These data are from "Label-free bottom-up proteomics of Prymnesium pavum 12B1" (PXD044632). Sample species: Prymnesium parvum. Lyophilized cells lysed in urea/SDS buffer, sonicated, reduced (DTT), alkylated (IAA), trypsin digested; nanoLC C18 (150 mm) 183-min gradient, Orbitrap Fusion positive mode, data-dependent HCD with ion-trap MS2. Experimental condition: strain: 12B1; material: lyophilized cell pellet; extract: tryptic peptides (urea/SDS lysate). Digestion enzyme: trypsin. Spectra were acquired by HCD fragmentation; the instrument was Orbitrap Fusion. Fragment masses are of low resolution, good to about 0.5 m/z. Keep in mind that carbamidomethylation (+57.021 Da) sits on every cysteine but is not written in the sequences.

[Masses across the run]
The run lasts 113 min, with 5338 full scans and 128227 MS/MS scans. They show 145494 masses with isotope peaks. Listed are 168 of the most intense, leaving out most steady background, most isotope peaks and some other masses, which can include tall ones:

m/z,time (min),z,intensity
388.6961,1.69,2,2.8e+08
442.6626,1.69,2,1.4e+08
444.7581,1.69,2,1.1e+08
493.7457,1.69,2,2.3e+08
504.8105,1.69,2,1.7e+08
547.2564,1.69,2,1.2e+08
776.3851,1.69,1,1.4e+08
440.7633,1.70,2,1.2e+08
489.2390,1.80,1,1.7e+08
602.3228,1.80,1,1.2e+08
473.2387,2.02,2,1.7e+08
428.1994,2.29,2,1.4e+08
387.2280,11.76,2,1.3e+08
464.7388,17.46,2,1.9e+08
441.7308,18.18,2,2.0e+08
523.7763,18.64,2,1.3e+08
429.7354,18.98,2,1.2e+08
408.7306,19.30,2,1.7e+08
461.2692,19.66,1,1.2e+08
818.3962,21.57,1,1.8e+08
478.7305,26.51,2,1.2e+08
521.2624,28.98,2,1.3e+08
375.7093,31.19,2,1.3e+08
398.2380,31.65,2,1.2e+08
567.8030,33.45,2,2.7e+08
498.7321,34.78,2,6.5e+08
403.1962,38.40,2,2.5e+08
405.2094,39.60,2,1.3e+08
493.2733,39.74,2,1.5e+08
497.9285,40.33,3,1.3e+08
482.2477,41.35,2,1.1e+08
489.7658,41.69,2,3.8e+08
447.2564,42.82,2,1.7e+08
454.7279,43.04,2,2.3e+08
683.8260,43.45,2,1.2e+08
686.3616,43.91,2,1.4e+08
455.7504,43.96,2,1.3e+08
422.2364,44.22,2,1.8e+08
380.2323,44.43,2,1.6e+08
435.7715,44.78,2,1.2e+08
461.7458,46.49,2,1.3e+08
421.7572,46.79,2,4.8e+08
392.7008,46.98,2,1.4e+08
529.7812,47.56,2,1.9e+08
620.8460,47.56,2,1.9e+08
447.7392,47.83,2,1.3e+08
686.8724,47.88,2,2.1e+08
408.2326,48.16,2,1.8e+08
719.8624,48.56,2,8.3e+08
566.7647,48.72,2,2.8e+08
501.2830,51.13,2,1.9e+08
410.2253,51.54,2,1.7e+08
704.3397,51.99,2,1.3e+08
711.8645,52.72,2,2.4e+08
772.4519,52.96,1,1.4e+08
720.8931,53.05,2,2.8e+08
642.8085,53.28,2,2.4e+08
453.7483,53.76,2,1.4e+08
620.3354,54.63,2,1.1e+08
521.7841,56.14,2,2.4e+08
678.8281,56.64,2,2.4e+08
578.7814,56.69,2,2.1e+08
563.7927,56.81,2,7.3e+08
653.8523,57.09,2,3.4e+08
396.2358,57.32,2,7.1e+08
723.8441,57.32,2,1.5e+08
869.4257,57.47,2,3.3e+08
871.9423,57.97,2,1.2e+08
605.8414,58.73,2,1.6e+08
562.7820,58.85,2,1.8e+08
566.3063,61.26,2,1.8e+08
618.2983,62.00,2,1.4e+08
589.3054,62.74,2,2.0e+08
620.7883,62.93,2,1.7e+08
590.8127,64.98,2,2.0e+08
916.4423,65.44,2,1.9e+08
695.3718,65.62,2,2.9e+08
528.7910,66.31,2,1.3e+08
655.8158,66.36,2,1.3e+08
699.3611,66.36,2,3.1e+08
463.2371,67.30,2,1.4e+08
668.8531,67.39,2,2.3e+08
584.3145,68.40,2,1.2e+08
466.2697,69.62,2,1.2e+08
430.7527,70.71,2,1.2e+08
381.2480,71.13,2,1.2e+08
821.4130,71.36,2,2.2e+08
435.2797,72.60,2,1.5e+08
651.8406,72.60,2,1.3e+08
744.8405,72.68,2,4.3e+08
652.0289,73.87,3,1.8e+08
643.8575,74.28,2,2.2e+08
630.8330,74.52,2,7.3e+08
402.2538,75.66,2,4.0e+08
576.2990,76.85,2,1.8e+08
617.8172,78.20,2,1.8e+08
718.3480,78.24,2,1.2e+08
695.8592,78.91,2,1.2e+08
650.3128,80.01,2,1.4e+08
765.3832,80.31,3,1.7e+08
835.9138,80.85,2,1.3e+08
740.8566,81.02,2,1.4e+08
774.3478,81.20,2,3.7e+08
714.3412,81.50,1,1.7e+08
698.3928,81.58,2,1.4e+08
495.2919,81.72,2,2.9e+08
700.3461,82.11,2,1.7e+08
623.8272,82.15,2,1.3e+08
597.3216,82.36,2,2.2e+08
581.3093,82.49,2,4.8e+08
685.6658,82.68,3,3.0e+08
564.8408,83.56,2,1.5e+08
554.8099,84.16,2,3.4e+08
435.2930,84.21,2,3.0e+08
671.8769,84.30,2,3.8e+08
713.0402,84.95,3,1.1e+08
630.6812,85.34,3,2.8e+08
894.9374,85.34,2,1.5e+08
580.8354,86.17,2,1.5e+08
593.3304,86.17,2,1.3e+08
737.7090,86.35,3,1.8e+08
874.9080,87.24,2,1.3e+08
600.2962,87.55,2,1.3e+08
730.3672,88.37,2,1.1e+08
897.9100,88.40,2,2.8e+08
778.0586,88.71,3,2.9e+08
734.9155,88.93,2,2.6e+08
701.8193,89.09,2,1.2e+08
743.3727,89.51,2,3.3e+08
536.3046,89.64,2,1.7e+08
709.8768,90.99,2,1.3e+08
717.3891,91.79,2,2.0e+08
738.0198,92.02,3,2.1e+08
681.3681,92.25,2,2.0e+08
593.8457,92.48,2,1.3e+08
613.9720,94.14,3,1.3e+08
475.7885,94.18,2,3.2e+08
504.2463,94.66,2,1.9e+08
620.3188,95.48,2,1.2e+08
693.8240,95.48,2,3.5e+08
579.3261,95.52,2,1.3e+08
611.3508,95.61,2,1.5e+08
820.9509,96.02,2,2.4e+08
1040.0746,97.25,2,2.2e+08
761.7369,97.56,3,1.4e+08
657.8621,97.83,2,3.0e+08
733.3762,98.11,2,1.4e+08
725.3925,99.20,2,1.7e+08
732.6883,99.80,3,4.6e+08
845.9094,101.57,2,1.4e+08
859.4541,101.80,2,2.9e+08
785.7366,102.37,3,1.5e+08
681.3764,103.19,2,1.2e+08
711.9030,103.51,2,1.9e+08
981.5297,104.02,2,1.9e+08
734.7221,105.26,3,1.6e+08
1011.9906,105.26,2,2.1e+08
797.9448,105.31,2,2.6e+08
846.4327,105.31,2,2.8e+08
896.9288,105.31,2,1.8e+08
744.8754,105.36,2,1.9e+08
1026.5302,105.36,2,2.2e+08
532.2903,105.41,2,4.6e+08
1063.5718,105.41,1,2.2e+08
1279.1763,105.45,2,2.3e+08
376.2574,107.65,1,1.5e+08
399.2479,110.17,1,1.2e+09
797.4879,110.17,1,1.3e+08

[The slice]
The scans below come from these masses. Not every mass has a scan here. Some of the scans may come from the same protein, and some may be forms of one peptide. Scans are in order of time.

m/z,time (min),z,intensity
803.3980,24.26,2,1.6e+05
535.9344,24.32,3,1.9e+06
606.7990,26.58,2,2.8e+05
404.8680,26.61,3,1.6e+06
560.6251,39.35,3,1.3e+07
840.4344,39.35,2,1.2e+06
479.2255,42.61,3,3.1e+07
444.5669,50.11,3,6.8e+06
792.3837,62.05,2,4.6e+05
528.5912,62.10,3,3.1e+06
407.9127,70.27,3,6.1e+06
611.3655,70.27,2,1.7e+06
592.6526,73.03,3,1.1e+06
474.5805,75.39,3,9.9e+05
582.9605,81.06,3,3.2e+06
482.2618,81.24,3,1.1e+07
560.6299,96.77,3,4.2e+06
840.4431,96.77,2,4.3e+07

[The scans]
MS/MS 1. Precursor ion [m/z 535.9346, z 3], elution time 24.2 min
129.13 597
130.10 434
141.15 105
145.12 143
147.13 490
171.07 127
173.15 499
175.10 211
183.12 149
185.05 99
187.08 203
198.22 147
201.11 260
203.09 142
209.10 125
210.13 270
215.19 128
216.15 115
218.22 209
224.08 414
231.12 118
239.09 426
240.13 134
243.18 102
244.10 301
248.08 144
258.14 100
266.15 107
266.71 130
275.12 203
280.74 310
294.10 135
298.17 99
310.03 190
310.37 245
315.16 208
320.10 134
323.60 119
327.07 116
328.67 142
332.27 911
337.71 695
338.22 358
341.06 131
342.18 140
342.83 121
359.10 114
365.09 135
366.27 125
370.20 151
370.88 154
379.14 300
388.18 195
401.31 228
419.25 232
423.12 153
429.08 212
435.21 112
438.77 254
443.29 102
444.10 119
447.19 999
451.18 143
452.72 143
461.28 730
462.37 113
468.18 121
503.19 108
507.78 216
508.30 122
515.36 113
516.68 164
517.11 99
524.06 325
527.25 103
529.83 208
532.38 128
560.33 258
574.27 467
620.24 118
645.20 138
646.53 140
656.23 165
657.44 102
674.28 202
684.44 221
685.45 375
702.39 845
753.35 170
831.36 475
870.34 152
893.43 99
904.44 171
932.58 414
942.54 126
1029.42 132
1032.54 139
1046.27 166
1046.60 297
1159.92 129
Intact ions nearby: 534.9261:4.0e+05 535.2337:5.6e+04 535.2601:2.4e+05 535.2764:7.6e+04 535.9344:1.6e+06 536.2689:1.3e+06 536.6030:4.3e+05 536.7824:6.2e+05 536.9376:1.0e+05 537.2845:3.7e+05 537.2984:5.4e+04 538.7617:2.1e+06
What each peak is: y1-H2O at 129.13 | y1 at 147.13 | y2-NH3 at 201.11 | y2 at 218.22 | b4²⁺ at 224.08 | b2 at 239.09 | y3-NH3 at 258.14 | y3 at 275.12 | b5²⁺ at 280.74 | y4-NH3 at 315.16 | y4 at 332.27 | b6²⁺ at 337.71 | b7²⁺ at 388.18 | a4 at 419.25 | y5-H2O at 443.29 | b4 at 447.19 | b8²⁺ at 452.72 | y5 at 461.28 | y5 iso1 at 462.37 | b9²⁺ at 516.68 | y10²⁺ at 524.06 | b5 at 560.33 | y6 at 574.27 | b6 at 674.28 | y13²⁺ at 684.44 | y7 at 702.39 | y8 at 831.36 | b8 at 904.44 | y9 at 932.58 | b9 at 1032.54 | y10 at 1046.60
Proposed peptide: HTAHLNTEQIEGGAK - 0.99
Source protein: NAD-dependent epimerase/dehydratase domain-containing protein (AB1Y20_006443, A0AB34J0P3)

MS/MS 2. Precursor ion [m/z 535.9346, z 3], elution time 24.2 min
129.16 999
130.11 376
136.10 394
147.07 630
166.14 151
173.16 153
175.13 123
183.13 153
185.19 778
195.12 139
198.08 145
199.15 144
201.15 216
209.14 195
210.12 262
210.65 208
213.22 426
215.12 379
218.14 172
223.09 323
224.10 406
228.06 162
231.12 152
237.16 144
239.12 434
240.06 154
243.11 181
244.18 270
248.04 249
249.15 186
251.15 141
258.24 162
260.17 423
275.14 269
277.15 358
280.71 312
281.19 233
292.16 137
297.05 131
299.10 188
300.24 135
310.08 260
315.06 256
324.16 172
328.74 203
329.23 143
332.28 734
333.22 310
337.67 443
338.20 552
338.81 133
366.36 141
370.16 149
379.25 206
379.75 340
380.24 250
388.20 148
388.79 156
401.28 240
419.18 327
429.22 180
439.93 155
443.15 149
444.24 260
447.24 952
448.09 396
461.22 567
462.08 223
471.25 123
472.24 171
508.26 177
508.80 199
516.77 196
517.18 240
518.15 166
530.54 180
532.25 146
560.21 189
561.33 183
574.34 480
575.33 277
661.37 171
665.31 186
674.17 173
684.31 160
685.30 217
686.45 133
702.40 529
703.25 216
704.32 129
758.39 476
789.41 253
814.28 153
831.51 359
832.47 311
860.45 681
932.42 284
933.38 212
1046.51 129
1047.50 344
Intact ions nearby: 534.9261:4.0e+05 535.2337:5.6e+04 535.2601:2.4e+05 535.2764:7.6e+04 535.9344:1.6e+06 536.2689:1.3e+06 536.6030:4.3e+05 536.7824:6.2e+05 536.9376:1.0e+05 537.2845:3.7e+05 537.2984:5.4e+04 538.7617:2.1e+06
Same precursor as scan 1 and at about the same time. The peaks in common include scan 1's y3, y4, y5, y6, y7, y8, y9 and y10.
What each peak is: y1-H2O at 129.16 | y1 at 147.07 | y2-NH3 at 201.15 | y2 at 218.14 | b4²⁺ at 224.10 | b2 at 239.12 | y3 at 275.14 | b5²⁺ at 280.71 | b3-H2O at 292.16 | b3 at 310.08 | y4 at 332.28 | b6²⁺ at 337.67 | b7²⁺ at 388.20 | b4-H2O at 429.22 | b4 at 447.24 | b4 iso1 at 448.09 | y5 at 461.22 | y5 iso1 at 462.08 | b9²⁺ at 516.77 | y6 at 574.34 | y7 at 702.40 | y7 iso1 at 703.25 | y8 at 831.51 | y9 at 932.42 | y9 iso1 at 933.38 | y10 at 1046.51
Proposed peptide: HTAHLNTEQIEGGAK - 0.99
Source protein: NAD-dependent epimerase/dehydratase domain-containing protein (AB1Y20_006443, A0AB34J0P3)

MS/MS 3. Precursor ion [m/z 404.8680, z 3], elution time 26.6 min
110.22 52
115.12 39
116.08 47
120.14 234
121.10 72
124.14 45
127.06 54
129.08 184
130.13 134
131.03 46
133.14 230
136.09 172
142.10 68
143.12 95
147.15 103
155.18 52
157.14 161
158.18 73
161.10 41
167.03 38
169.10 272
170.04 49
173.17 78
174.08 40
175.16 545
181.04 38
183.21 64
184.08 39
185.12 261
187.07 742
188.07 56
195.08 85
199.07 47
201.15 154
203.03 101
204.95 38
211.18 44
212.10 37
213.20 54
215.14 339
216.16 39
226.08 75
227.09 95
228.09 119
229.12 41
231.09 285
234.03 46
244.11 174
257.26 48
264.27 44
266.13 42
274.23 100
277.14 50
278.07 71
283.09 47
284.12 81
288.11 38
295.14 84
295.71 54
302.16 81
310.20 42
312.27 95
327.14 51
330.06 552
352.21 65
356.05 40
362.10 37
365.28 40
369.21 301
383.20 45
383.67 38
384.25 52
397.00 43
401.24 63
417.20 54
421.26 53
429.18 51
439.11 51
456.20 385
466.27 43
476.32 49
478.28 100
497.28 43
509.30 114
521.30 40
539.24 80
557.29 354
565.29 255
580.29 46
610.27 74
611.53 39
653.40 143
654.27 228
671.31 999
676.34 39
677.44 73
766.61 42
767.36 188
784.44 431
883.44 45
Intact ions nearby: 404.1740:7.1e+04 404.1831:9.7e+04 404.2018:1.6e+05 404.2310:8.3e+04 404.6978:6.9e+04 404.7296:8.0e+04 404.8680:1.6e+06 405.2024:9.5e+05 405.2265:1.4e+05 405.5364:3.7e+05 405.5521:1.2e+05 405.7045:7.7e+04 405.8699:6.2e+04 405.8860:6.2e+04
What each peak is: y1 at 175.16 | y3²⁺ at 185.12 | a2 at 187.07 | b2 at 215.14 | y2-NH3 or y8³⁺ at 295.14 | a3 at 302.16 | y2 at 312.27 | b3 at 330.06 | y3-NH3 at 352.21 | y3 at 369.21 | b4 at 429.18 | y4 at 456.20 | y5 or y10²⁺ at 557.29 | y6-NH3 at 654.27 | y6 at 671.31 | y7-NH3 at 767.36 | y7 at 784.44
Proposed peptide: VDDVINTSGHR - 0.99
Source protein: Acetyl-coenzyme A synthetase (AB1Y20_000779, A0AB34K5T0)

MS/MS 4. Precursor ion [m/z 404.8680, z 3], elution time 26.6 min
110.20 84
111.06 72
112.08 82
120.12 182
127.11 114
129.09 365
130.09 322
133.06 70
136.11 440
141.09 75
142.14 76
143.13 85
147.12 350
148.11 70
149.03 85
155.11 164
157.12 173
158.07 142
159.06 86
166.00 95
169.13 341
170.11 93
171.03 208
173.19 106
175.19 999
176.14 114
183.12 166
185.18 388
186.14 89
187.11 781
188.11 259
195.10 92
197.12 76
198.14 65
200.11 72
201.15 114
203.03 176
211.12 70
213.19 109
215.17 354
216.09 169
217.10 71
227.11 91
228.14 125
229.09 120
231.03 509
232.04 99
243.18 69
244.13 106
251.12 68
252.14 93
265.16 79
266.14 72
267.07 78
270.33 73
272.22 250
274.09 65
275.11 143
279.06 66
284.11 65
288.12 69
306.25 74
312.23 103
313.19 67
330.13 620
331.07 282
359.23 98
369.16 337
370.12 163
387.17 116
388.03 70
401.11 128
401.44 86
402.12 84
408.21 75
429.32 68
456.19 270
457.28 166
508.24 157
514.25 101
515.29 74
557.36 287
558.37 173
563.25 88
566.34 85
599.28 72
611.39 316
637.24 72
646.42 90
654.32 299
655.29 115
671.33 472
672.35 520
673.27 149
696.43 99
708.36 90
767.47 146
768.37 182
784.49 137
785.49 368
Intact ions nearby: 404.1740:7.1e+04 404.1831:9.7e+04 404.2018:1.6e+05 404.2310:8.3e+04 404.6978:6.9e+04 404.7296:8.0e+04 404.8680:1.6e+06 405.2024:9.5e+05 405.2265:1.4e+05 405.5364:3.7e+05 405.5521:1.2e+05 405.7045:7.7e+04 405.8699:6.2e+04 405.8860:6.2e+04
Same precursor as scan 3 and at about the same time. The peaks in common include that scan's b4, y1, y2, y3, y3²⁺, y4, y6 and y7.
What each peak is: imm(H) at 110.20 | y1 at 175.19 | y3²⁺ at 185.18 | a2 at 187.11 | b2-H2O at 197.12 | b2 at 215.17 | y5²⁺ at 279.06 | y2 at 312.23 | b3 at 330.13 | y3 at 369.16 | b4 at 429.32 | y4 at 456.19 | y5 or y10²⁺ at 557.36 | y6 at 671.33 | y7 at 784.49
Proposed peptide: VDDVINTSGHR - 0.99
Source protein: Acetyl-coenzyme A synthetase (AB1Y20_000779, A0AB34K5T0)

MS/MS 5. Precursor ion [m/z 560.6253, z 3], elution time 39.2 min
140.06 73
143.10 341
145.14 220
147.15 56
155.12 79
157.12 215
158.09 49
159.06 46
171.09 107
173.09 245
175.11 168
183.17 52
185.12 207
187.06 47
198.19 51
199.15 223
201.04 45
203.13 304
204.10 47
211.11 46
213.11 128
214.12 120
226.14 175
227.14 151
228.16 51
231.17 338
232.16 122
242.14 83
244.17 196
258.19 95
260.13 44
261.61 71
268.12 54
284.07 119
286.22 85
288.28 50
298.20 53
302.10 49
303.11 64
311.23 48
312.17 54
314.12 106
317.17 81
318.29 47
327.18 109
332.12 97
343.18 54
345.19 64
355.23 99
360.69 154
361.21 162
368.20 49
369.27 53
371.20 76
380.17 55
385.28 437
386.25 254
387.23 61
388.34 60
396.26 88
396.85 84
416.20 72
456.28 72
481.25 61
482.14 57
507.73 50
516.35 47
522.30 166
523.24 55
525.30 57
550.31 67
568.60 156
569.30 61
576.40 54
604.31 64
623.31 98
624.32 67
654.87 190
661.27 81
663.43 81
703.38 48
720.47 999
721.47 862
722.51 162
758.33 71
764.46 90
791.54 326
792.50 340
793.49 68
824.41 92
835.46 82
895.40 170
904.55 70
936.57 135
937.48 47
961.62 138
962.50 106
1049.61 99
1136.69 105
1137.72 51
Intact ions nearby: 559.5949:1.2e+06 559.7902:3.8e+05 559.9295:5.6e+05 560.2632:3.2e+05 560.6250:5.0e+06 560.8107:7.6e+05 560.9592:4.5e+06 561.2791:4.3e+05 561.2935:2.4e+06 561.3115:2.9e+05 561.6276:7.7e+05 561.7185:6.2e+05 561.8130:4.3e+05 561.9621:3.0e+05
What each peak is: b2 at 143.10 | y1-H2O at 157.12 | y1 at 175.11 | b3-H2O at 226.14 | b3 at 244.17 | y2 at 288.28 | y5²⁺ at 312.17 | b4-H2O at 355.23 | y3-NH3 at 368.20 | y3 at 385.28 | y7²⁺ at 396.26 | b5-H2O at 456.28 | y4 at 522.30 | y4 iso1 at 523.24 | y11²⁺ at 568.60 | y5 at 623.31 | y6-NH3 at 703.38 | y6 at 720.47 | b9-H2O at 758.33 | y7 at 791.54 | y8 at 904.55 | y9 at 961.62 | y9 iso1 at 962.50
Proposed peptide: AATETASSGLAPTHPIR - 0.99
Source protein: 14-3-3 domain-containing protein (AB1Y20_020595, A0AB34JYH1)

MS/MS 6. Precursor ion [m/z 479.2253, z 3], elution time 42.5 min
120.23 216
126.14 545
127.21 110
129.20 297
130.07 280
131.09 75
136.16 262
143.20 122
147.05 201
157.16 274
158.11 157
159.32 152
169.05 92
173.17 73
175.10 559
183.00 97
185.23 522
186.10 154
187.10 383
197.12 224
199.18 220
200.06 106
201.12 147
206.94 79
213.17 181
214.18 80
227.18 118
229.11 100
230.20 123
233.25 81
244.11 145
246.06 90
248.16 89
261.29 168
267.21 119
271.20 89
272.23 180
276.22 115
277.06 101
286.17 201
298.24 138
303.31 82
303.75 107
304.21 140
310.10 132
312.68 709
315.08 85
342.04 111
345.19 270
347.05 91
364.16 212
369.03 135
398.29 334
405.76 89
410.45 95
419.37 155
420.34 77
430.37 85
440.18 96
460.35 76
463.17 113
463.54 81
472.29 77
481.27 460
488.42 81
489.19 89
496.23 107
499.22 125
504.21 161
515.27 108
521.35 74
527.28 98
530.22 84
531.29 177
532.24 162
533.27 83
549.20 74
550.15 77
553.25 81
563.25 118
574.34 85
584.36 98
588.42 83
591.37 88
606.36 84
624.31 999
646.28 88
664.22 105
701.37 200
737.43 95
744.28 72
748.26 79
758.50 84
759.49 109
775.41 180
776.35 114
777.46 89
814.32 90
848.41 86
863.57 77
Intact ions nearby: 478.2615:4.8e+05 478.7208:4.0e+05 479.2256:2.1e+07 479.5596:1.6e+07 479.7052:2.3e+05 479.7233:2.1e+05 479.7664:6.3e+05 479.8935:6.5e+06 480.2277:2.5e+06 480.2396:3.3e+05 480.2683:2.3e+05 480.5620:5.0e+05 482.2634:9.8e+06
What each peak is: no assignments
Proposed peptide: none found

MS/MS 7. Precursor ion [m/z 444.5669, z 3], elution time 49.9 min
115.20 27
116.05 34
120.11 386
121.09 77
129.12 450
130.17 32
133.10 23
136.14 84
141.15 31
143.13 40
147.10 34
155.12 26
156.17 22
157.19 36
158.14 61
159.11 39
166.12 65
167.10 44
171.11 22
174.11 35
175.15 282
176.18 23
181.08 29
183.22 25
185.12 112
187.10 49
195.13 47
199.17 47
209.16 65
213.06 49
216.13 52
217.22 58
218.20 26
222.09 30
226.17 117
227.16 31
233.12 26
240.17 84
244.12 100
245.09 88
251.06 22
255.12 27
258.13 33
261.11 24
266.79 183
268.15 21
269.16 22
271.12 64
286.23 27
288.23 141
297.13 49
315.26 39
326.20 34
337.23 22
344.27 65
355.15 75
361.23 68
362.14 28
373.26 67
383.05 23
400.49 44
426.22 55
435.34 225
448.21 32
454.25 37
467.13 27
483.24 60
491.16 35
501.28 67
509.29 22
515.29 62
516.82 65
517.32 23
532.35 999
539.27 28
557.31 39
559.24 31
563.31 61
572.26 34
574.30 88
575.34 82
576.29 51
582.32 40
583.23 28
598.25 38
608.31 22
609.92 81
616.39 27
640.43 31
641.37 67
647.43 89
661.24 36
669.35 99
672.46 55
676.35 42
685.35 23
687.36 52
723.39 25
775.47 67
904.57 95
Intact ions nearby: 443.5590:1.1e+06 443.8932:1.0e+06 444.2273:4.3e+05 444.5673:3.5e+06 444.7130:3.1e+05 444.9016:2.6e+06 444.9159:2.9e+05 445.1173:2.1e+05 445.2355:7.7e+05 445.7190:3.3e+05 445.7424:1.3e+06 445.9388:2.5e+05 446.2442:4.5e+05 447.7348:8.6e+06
What each peak is: imm(F) at 120.11 | y1 at 175.15 | b2 at 185.12 | y4²⁺ at 266.79 | y2 at 288.23 | y3 at 435.34 | y4 at 532.35 | b5 at 557.31 | y9²⁺ at 574.30 | y10²⁺ at 609.92 | y5 at 647.43 | b6 at 685.35 | y6 at 775.47 | y7 at 904.57
Proposed peptide: (+42.01)-AADKEKDPFLR - 0.99
Source protein: NAD-dependent epimerase/dehydratase domain-containing protein (AB1Y20_006443, A0AB34J0P3)

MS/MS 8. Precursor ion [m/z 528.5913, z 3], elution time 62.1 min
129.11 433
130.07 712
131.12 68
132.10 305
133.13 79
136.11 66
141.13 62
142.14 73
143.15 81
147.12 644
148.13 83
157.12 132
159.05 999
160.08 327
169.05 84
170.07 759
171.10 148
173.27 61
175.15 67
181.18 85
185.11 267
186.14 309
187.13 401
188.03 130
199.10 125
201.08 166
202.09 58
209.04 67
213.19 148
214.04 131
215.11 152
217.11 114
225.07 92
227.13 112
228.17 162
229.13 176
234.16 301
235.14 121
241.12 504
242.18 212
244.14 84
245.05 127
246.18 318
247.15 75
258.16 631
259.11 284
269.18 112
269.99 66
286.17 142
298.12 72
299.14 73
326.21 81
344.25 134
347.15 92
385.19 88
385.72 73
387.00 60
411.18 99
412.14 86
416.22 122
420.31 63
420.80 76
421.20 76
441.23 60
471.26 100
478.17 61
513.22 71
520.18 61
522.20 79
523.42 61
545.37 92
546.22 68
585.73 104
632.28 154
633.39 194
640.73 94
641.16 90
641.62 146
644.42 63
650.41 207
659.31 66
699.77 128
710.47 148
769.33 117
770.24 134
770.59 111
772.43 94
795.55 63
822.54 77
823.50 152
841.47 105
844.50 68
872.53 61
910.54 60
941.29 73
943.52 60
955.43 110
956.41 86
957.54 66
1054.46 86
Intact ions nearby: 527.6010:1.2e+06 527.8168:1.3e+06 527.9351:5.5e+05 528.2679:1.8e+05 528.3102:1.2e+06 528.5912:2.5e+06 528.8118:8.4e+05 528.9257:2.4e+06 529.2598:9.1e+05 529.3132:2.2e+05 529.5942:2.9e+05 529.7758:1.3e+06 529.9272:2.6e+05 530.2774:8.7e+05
What each peak is: y1-H2O at 129.11 | y1 at 147.12 | imm(W) at 159.05 | y2-H2O at 228.17 | y2-NH3 at 229.13 | y2 at 246.18 | a2 at 258.16 | b2 at 286.17 | y7²⁺ at 385.19 | y4 at 416.22 | y8²⁺ at 420.80 | y9²⁺ at 478.17 | b9²⁺ at 520.18 | y5 at 545.37 | y11²⁺ at 585.73 | y6 at 632.28 | y13²⁺ at 699.77 | b13-H2O²⁺ at 710.47 | y7 at 769.33 | y9 at 955.43 | y9 iso1 at 956.41 | y10 at 1054.46
Proposed peptide: WVEDVDAHSEGIVK - 0.99
Source protein: Uncharacterized protein (AB1Y20_014324, A0AB34IFX8)

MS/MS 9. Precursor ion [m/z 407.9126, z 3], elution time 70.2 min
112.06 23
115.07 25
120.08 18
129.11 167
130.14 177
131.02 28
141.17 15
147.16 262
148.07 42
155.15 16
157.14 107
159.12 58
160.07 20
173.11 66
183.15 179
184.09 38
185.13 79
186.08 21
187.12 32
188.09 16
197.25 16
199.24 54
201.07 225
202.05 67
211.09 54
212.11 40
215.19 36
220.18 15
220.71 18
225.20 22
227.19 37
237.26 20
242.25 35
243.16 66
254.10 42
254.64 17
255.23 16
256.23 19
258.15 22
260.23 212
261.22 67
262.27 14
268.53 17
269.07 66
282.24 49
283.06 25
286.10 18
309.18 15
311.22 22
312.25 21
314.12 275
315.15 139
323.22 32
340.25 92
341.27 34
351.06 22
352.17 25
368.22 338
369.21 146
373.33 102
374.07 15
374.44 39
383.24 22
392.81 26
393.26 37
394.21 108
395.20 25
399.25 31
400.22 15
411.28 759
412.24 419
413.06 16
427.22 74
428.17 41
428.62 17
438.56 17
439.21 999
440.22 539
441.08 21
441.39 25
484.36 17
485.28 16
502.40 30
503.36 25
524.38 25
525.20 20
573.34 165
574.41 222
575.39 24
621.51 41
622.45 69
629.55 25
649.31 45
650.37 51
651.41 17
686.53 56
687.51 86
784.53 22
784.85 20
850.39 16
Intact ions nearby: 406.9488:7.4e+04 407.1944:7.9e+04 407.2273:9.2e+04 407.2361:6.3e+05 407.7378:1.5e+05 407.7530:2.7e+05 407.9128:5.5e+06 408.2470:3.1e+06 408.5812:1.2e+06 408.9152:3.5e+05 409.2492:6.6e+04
What each peak is: a1 or y1-H2O at 129.11 | y1-NH3 at 130.14 | y1 at 147.16 | y2-H2O at 242.25 | b2 at 254.10 | y2 at 260.23 | b3 at 311.22 | a4 at 340.25 | b4 at 368.22 | y3 at 373.33 | a5 at 411.28 | b5 at 439.21 | y4 at 502.40 | y5 at 573.34 | b7 at 649.31 | y6 at 686.53
Proposed peptide: RPGGAPLAELLK - 0.99
Source protein: Uncharacterized protein (AB1Y20_020885, A0AB34JUU1)

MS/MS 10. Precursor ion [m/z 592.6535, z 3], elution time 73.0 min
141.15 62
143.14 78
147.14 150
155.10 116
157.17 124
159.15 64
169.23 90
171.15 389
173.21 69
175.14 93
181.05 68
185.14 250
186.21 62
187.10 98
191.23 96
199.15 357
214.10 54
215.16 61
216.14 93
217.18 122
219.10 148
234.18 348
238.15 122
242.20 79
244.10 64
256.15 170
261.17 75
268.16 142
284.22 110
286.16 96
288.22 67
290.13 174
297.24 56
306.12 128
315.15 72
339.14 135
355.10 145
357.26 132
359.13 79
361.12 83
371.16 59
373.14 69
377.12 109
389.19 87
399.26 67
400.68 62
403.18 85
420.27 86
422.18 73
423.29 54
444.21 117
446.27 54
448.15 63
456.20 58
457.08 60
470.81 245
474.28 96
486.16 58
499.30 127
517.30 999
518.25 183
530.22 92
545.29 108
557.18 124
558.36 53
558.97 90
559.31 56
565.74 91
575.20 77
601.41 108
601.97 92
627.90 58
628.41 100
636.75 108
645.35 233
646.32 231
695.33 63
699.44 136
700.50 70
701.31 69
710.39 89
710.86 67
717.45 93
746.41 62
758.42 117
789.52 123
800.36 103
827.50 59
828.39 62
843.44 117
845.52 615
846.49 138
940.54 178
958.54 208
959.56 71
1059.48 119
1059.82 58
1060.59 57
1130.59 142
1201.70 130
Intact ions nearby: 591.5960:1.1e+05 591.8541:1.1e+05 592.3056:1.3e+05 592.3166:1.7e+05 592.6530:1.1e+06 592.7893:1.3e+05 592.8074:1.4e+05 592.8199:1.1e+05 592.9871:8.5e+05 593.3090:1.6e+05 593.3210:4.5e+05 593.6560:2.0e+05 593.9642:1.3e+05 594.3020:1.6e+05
What each peak is: y1 at 147.14 | a2 at 171.15 | b2-H2O at 181.05 | b2 at 199.15 | y2-H2O at 216.14 | y2-NH3 at 217.18 | y2 at 234.18 | b3-H2O at 268.16 | b3 at 286.16 | b4-H2O at 339.14 | b4 at 357.26 | b9-H2O²⁺ at 400.68 | y4-NH3 at 403.18 | y4 at 420.27 | y14³⁺ at 474.28 | b5-H2O at 486.16 | y5-H2O at 499.30 | y5 at 517.30 | y5 iso1 at 518.25 | y10²⁺ at 530.22 | b6 at 575.20 | y12²⁺ at 601.41 | y13-H2O²⁺ at 627.90 | y13²⁺ at 636.75 | y6 at 645.35 | y14²⁺ at 710.39 | b8 at 717.45 | y7 at 758.42 | y16²⁺ at 789.52 | y8-H2O at 827.50 | y8 at 845.52 | y8 iso1 at 846.49 | y9-H2O at 940.54 | y9 at 958.54 | y9 iso1 at 959.56 | y10 at 1059.48 | y11 at 1130.59 | y12 at 1201.70
Proposed peptide: TPSAFAAATISLKPGESK - 0.99
Source protein: Uncharacterized protein (AB1Y20_020885, A0AB34JUU1)

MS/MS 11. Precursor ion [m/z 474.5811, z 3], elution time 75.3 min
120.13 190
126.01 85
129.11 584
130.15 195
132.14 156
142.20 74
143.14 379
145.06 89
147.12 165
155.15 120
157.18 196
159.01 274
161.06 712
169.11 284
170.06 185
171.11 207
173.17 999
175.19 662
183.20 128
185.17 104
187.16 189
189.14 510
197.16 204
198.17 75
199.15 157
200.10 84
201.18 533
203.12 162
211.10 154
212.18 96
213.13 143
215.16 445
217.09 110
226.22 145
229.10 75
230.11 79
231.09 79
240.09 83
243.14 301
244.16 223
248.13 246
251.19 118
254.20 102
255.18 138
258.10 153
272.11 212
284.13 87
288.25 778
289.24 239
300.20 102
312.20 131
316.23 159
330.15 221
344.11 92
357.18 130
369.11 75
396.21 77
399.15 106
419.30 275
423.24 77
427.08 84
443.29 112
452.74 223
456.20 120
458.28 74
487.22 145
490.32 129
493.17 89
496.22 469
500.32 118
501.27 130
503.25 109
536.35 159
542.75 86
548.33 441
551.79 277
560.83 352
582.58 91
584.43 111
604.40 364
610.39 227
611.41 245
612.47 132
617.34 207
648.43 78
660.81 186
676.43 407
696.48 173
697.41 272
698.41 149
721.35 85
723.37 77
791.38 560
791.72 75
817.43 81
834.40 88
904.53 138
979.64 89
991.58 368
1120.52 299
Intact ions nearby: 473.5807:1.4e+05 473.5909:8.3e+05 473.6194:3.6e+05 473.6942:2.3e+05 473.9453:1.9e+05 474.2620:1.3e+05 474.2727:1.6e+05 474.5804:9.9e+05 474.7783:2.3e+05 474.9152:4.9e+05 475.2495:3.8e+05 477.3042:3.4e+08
What each peak is: y1-H2O at 157.18 | a2 at 161.06 | b2-H2O at 171.11 | y1 at 175.19 | b2 at 189.14 | y2 at 288.25 | b6²⁺ at 316.23 | y6²⁺ at 396.21 | y3 at 419.30 | y7²⁺ at 452.74 | a5 at 490.32 | y8²⁺ at 496.22 | b5-H2O at 500.32 | y4 at 548.33 | y9²⁺ at 560.83 | y10²⁺ at 617.34 | y11²⁺ at 660.81 | y5 at 676.43 | y6 at 791.38 | y7 at 904.53 | y8 at 991.58 | y9 at 1120.52
Proposed peptide: TSLESLDKEMLR - 0.99
Source protein: Carbamoyl-phosphate synthase (glutamine-hydrolyzing) (AB1Y20_015083, A0AB34JXG6)

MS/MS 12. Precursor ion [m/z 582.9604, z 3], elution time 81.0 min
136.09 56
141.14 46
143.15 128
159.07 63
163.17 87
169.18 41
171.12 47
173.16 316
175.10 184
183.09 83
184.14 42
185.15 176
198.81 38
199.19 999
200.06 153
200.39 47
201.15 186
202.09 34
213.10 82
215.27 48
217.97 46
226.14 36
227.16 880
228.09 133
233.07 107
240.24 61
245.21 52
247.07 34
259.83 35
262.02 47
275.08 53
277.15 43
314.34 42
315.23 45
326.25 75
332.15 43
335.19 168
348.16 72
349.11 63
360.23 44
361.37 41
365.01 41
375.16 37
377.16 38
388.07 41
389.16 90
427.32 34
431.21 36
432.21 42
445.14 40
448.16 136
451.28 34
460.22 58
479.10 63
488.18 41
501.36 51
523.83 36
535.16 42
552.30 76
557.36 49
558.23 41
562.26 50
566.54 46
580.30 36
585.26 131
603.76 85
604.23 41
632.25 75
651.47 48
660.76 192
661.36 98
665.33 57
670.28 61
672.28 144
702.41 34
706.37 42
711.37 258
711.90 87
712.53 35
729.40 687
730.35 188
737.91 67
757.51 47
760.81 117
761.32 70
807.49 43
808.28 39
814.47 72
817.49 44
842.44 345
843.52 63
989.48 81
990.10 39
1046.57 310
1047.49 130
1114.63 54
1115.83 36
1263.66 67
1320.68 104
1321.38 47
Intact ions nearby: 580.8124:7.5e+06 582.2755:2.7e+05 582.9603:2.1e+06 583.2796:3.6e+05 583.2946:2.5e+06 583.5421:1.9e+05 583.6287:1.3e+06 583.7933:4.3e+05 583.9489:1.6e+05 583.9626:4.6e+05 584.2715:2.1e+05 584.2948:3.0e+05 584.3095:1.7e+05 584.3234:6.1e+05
What each peak is: y1 at 175.10 | a2 at 199.19 | b2 at 227.16 | b3 at 326.25 | y2 at 335.19 | b4 at 427.32 | y3-NH3 at 431.21 | y3 at 448.16 | y9²⁺ at 523.83 | y4 at 585.26 | y10²⁺ at 603.76 | y11²⁺ at 632.25 | y12²⁺ at 660.76 | y5 at 672.28 | y13²⁺ or y6-H2O at 711.37 | y6 at 729.40 | y6 iso1 at 730.35 | y14²⁺ at 760.81 | y15²⁺ at 817.49 | y7 at 842.44 | y7 iso1 at 843.52 | y8 at 989.48 | y9 at 1046.57 | y9 iso1 at 1047.49 | y11 at 1263.66 | y12 at 1320.68
Proposed peptide: ILVTGGCGFLGSHLCR - 0.99
Source protein: NAD-dependent epimerase/dehydratase domain-containing protein (AB1Y20_006443, A0AB34J0P3)

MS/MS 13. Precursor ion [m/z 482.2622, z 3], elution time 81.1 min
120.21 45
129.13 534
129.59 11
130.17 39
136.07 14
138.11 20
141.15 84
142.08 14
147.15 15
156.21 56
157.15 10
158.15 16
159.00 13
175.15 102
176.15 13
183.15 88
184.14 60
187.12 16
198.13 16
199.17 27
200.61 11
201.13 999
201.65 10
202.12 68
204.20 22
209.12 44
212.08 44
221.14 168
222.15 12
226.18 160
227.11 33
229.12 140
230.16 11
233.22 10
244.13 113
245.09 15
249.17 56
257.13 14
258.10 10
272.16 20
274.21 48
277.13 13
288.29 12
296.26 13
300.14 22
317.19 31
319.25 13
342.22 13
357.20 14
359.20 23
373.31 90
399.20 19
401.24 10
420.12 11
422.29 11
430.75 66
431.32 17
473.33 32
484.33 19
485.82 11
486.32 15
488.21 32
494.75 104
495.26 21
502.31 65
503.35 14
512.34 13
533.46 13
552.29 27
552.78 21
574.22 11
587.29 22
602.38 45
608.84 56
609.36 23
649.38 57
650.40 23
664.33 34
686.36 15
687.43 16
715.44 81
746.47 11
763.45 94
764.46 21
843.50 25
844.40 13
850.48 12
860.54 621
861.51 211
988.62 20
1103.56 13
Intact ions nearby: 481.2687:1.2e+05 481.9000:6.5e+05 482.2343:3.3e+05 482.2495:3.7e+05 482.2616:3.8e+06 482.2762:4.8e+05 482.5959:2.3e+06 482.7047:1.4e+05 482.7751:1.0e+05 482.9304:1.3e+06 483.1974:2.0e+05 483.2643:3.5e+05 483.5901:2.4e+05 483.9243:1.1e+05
What each peak is: imm(F) at 120.21 | y1 at 175.15 | a2 at 201.13 | b2 at 229.12 | y2 at 274.21 | y3 at 373.31 | y7²⁺ at 430.75 | y8²⁺ at 494.75 | y4 at 502.31 | y4 iso1 at 503.35 | y9²⁺ at 552.29 | y10²⁺ at 608.84 | y5 at 649.38 | y5 iso1 at 650.40 | y6 at 763.45 | y6 iso1 at 764.46 | y7-NH3 at 843.50 | y7-NH3 iso1 at 844.40 | y7 at 860.54 | y7 iso1 at 861.51 | y8 at 988.62
Proposed peptide: DLLDKPNFEVVR - 0.99
Source protein: NAD-dependent epimerase/dehydratase domain-containing protein (AB1Y20_006443, A0AB34J0P3)

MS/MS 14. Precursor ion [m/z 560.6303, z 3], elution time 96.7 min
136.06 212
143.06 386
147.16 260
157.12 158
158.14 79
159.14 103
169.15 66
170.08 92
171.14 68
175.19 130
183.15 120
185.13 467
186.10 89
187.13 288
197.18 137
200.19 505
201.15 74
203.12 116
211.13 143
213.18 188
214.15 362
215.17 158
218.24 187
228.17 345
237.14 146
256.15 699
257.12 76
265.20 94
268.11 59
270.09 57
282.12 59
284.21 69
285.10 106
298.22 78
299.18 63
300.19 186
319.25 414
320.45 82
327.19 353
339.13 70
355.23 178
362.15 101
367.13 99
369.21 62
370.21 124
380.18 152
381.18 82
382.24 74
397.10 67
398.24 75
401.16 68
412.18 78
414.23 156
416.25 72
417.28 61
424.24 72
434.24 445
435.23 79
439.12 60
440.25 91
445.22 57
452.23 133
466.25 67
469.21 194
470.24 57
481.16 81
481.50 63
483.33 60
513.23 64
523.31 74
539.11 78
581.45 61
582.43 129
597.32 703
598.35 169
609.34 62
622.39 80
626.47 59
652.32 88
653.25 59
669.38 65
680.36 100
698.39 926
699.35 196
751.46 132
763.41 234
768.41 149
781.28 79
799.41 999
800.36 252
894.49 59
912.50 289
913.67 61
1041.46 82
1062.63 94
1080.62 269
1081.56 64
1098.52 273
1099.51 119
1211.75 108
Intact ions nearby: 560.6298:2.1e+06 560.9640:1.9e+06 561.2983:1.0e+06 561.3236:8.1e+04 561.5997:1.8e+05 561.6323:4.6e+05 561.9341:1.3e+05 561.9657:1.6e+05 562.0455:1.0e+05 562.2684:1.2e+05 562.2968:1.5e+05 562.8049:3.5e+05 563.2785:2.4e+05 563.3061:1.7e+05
What each peak is: imm(Y) at 136.06 | b2 at 143.06 | y1 at 147.16 | y2-H2O at 200.19 | y2 at 218.24 | a3 at 228.17 | b3 at 256.15 | y3 at 319.25 | b4 at 355.23 | y4-H2O at 416.25 | y4 at 434.24 | y4 iso1 at 435.23 | b5-NH3 at 452.23 | b5 at 469.21 | b5 iso1 at 470.24 | b6 at 582.43 | y5 at 597.32 | y5 iso1 at 598.35 | b7-NH3 at 622.39 | y6-H2O at 680.36 | y6 at 698.39 | y6 iso1 at 699.35 | b8-NH3 at 751.46 | b8 at 768.41 | y7 at 799.41 | y7 iso1 at 800.36 | y8-H2O at 894.49 | y8 at 912.50 | y8 iso1 at 913.67 | y9 at 1041.46 | y10 at 1098.52 | y10 iso1 at 1099.51 | y11 at 1211.75
Proposed peptide: AALVNLGELTTYDTAK - 0.99
Source protein: Mitochondrial carrier protein (AB1Y20_003624, A0AB34J5C6)

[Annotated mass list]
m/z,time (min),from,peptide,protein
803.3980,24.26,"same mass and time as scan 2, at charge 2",HTAHLNTEQIEGGAK,NAD-dependent epimerase/dehydratase domain-containing protein (A0AB34J0P3)
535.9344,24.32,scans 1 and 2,HTAHLNTEQIEGGAK,NAD-dependent epimerase/dehydratase domain-containing protein (A0AB34J0P3)
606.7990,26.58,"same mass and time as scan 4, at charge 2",VDDVINTSGHR,Acetyl-coenzyme A synthetase (A0AB34K5T0)
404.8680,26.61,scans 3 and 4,VDDVINTSGHR,Acetyl-coenzyme A synthetase (A0AB34K5T0)
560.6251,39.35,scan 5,AATETASSGLAPTHPIR,14-3-3 domain-containing protein (A0AB34JYH1)
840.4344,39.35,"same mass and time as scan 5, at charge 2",AATETASSGLAPTHPIR,14-3-3 domain-containing protein (A0AB34JYH1)
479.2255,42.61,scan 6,unknown,-
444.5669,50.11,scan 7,(+42.01)-AADKEKDPFLR,NAD-dependent epimerase/dehydratase domain-containing protein (A0AB34J0P3)
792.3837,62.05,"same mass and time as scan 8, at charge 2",WVEDVDAHSEGIVK,Uncharacterized protein (A0AB34IFX8)
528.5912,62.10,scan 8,WVEDVDAHSEGIVK,Uncharacterized protein (A0AB34IFX8)
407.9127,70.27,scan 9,RPGGAPLAELLK,Uncharacterized protein (A0AB34JUU1)
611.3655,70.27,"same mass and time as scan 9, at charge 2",RPGGAPLAELLK,Uncharacterized protein (A0AB34JUU1)
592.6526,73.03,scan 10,TPSAFAAATISLKPGESK,Uncharacterized protein (A0AB34JUU1)
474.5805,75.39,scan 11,TSLESLDKEMLR,Carbamoyl-phosphate synthase (glutamine-hydrolyzing) (A0AB34JXG6)
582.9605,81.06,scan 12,ILVTGGCGFLGSHLCR,NAD-dependent epimerase/dehydratase domain-containing protein (A0AB34J0P3)
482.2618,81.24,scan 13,DLLDKPNFEVVR,NAD-dependent epimerase/dehydratase domain-containing protein (A0AB34J0P3)
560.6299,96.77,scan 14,AALVNLGELTTYDTAK,Mitochondrial carrier protein (A0AB34J5C6)
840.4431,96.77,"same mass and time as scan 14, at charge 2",AALVNLGELTTYDTAK,Mitochondrial carrier protein (A0AB34J5C6)

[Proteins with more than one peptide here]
- Scans 1, 2, 7, 12 and 13: 4 peptides of NAD-dependent epimerase/dehydratase domain-containing protein (AB1Y20_006443, A0AB34J0P3). These scans cover residues 2-28, 53-64 and 328-342 of its 347 residues.
- Scans 9 and 10: 2 peptides of Uncharacterized protein (AB1Y20_020885, A0AB34JUU1). These scans cover residues 337-348 and 357-374 of its 1169 residues.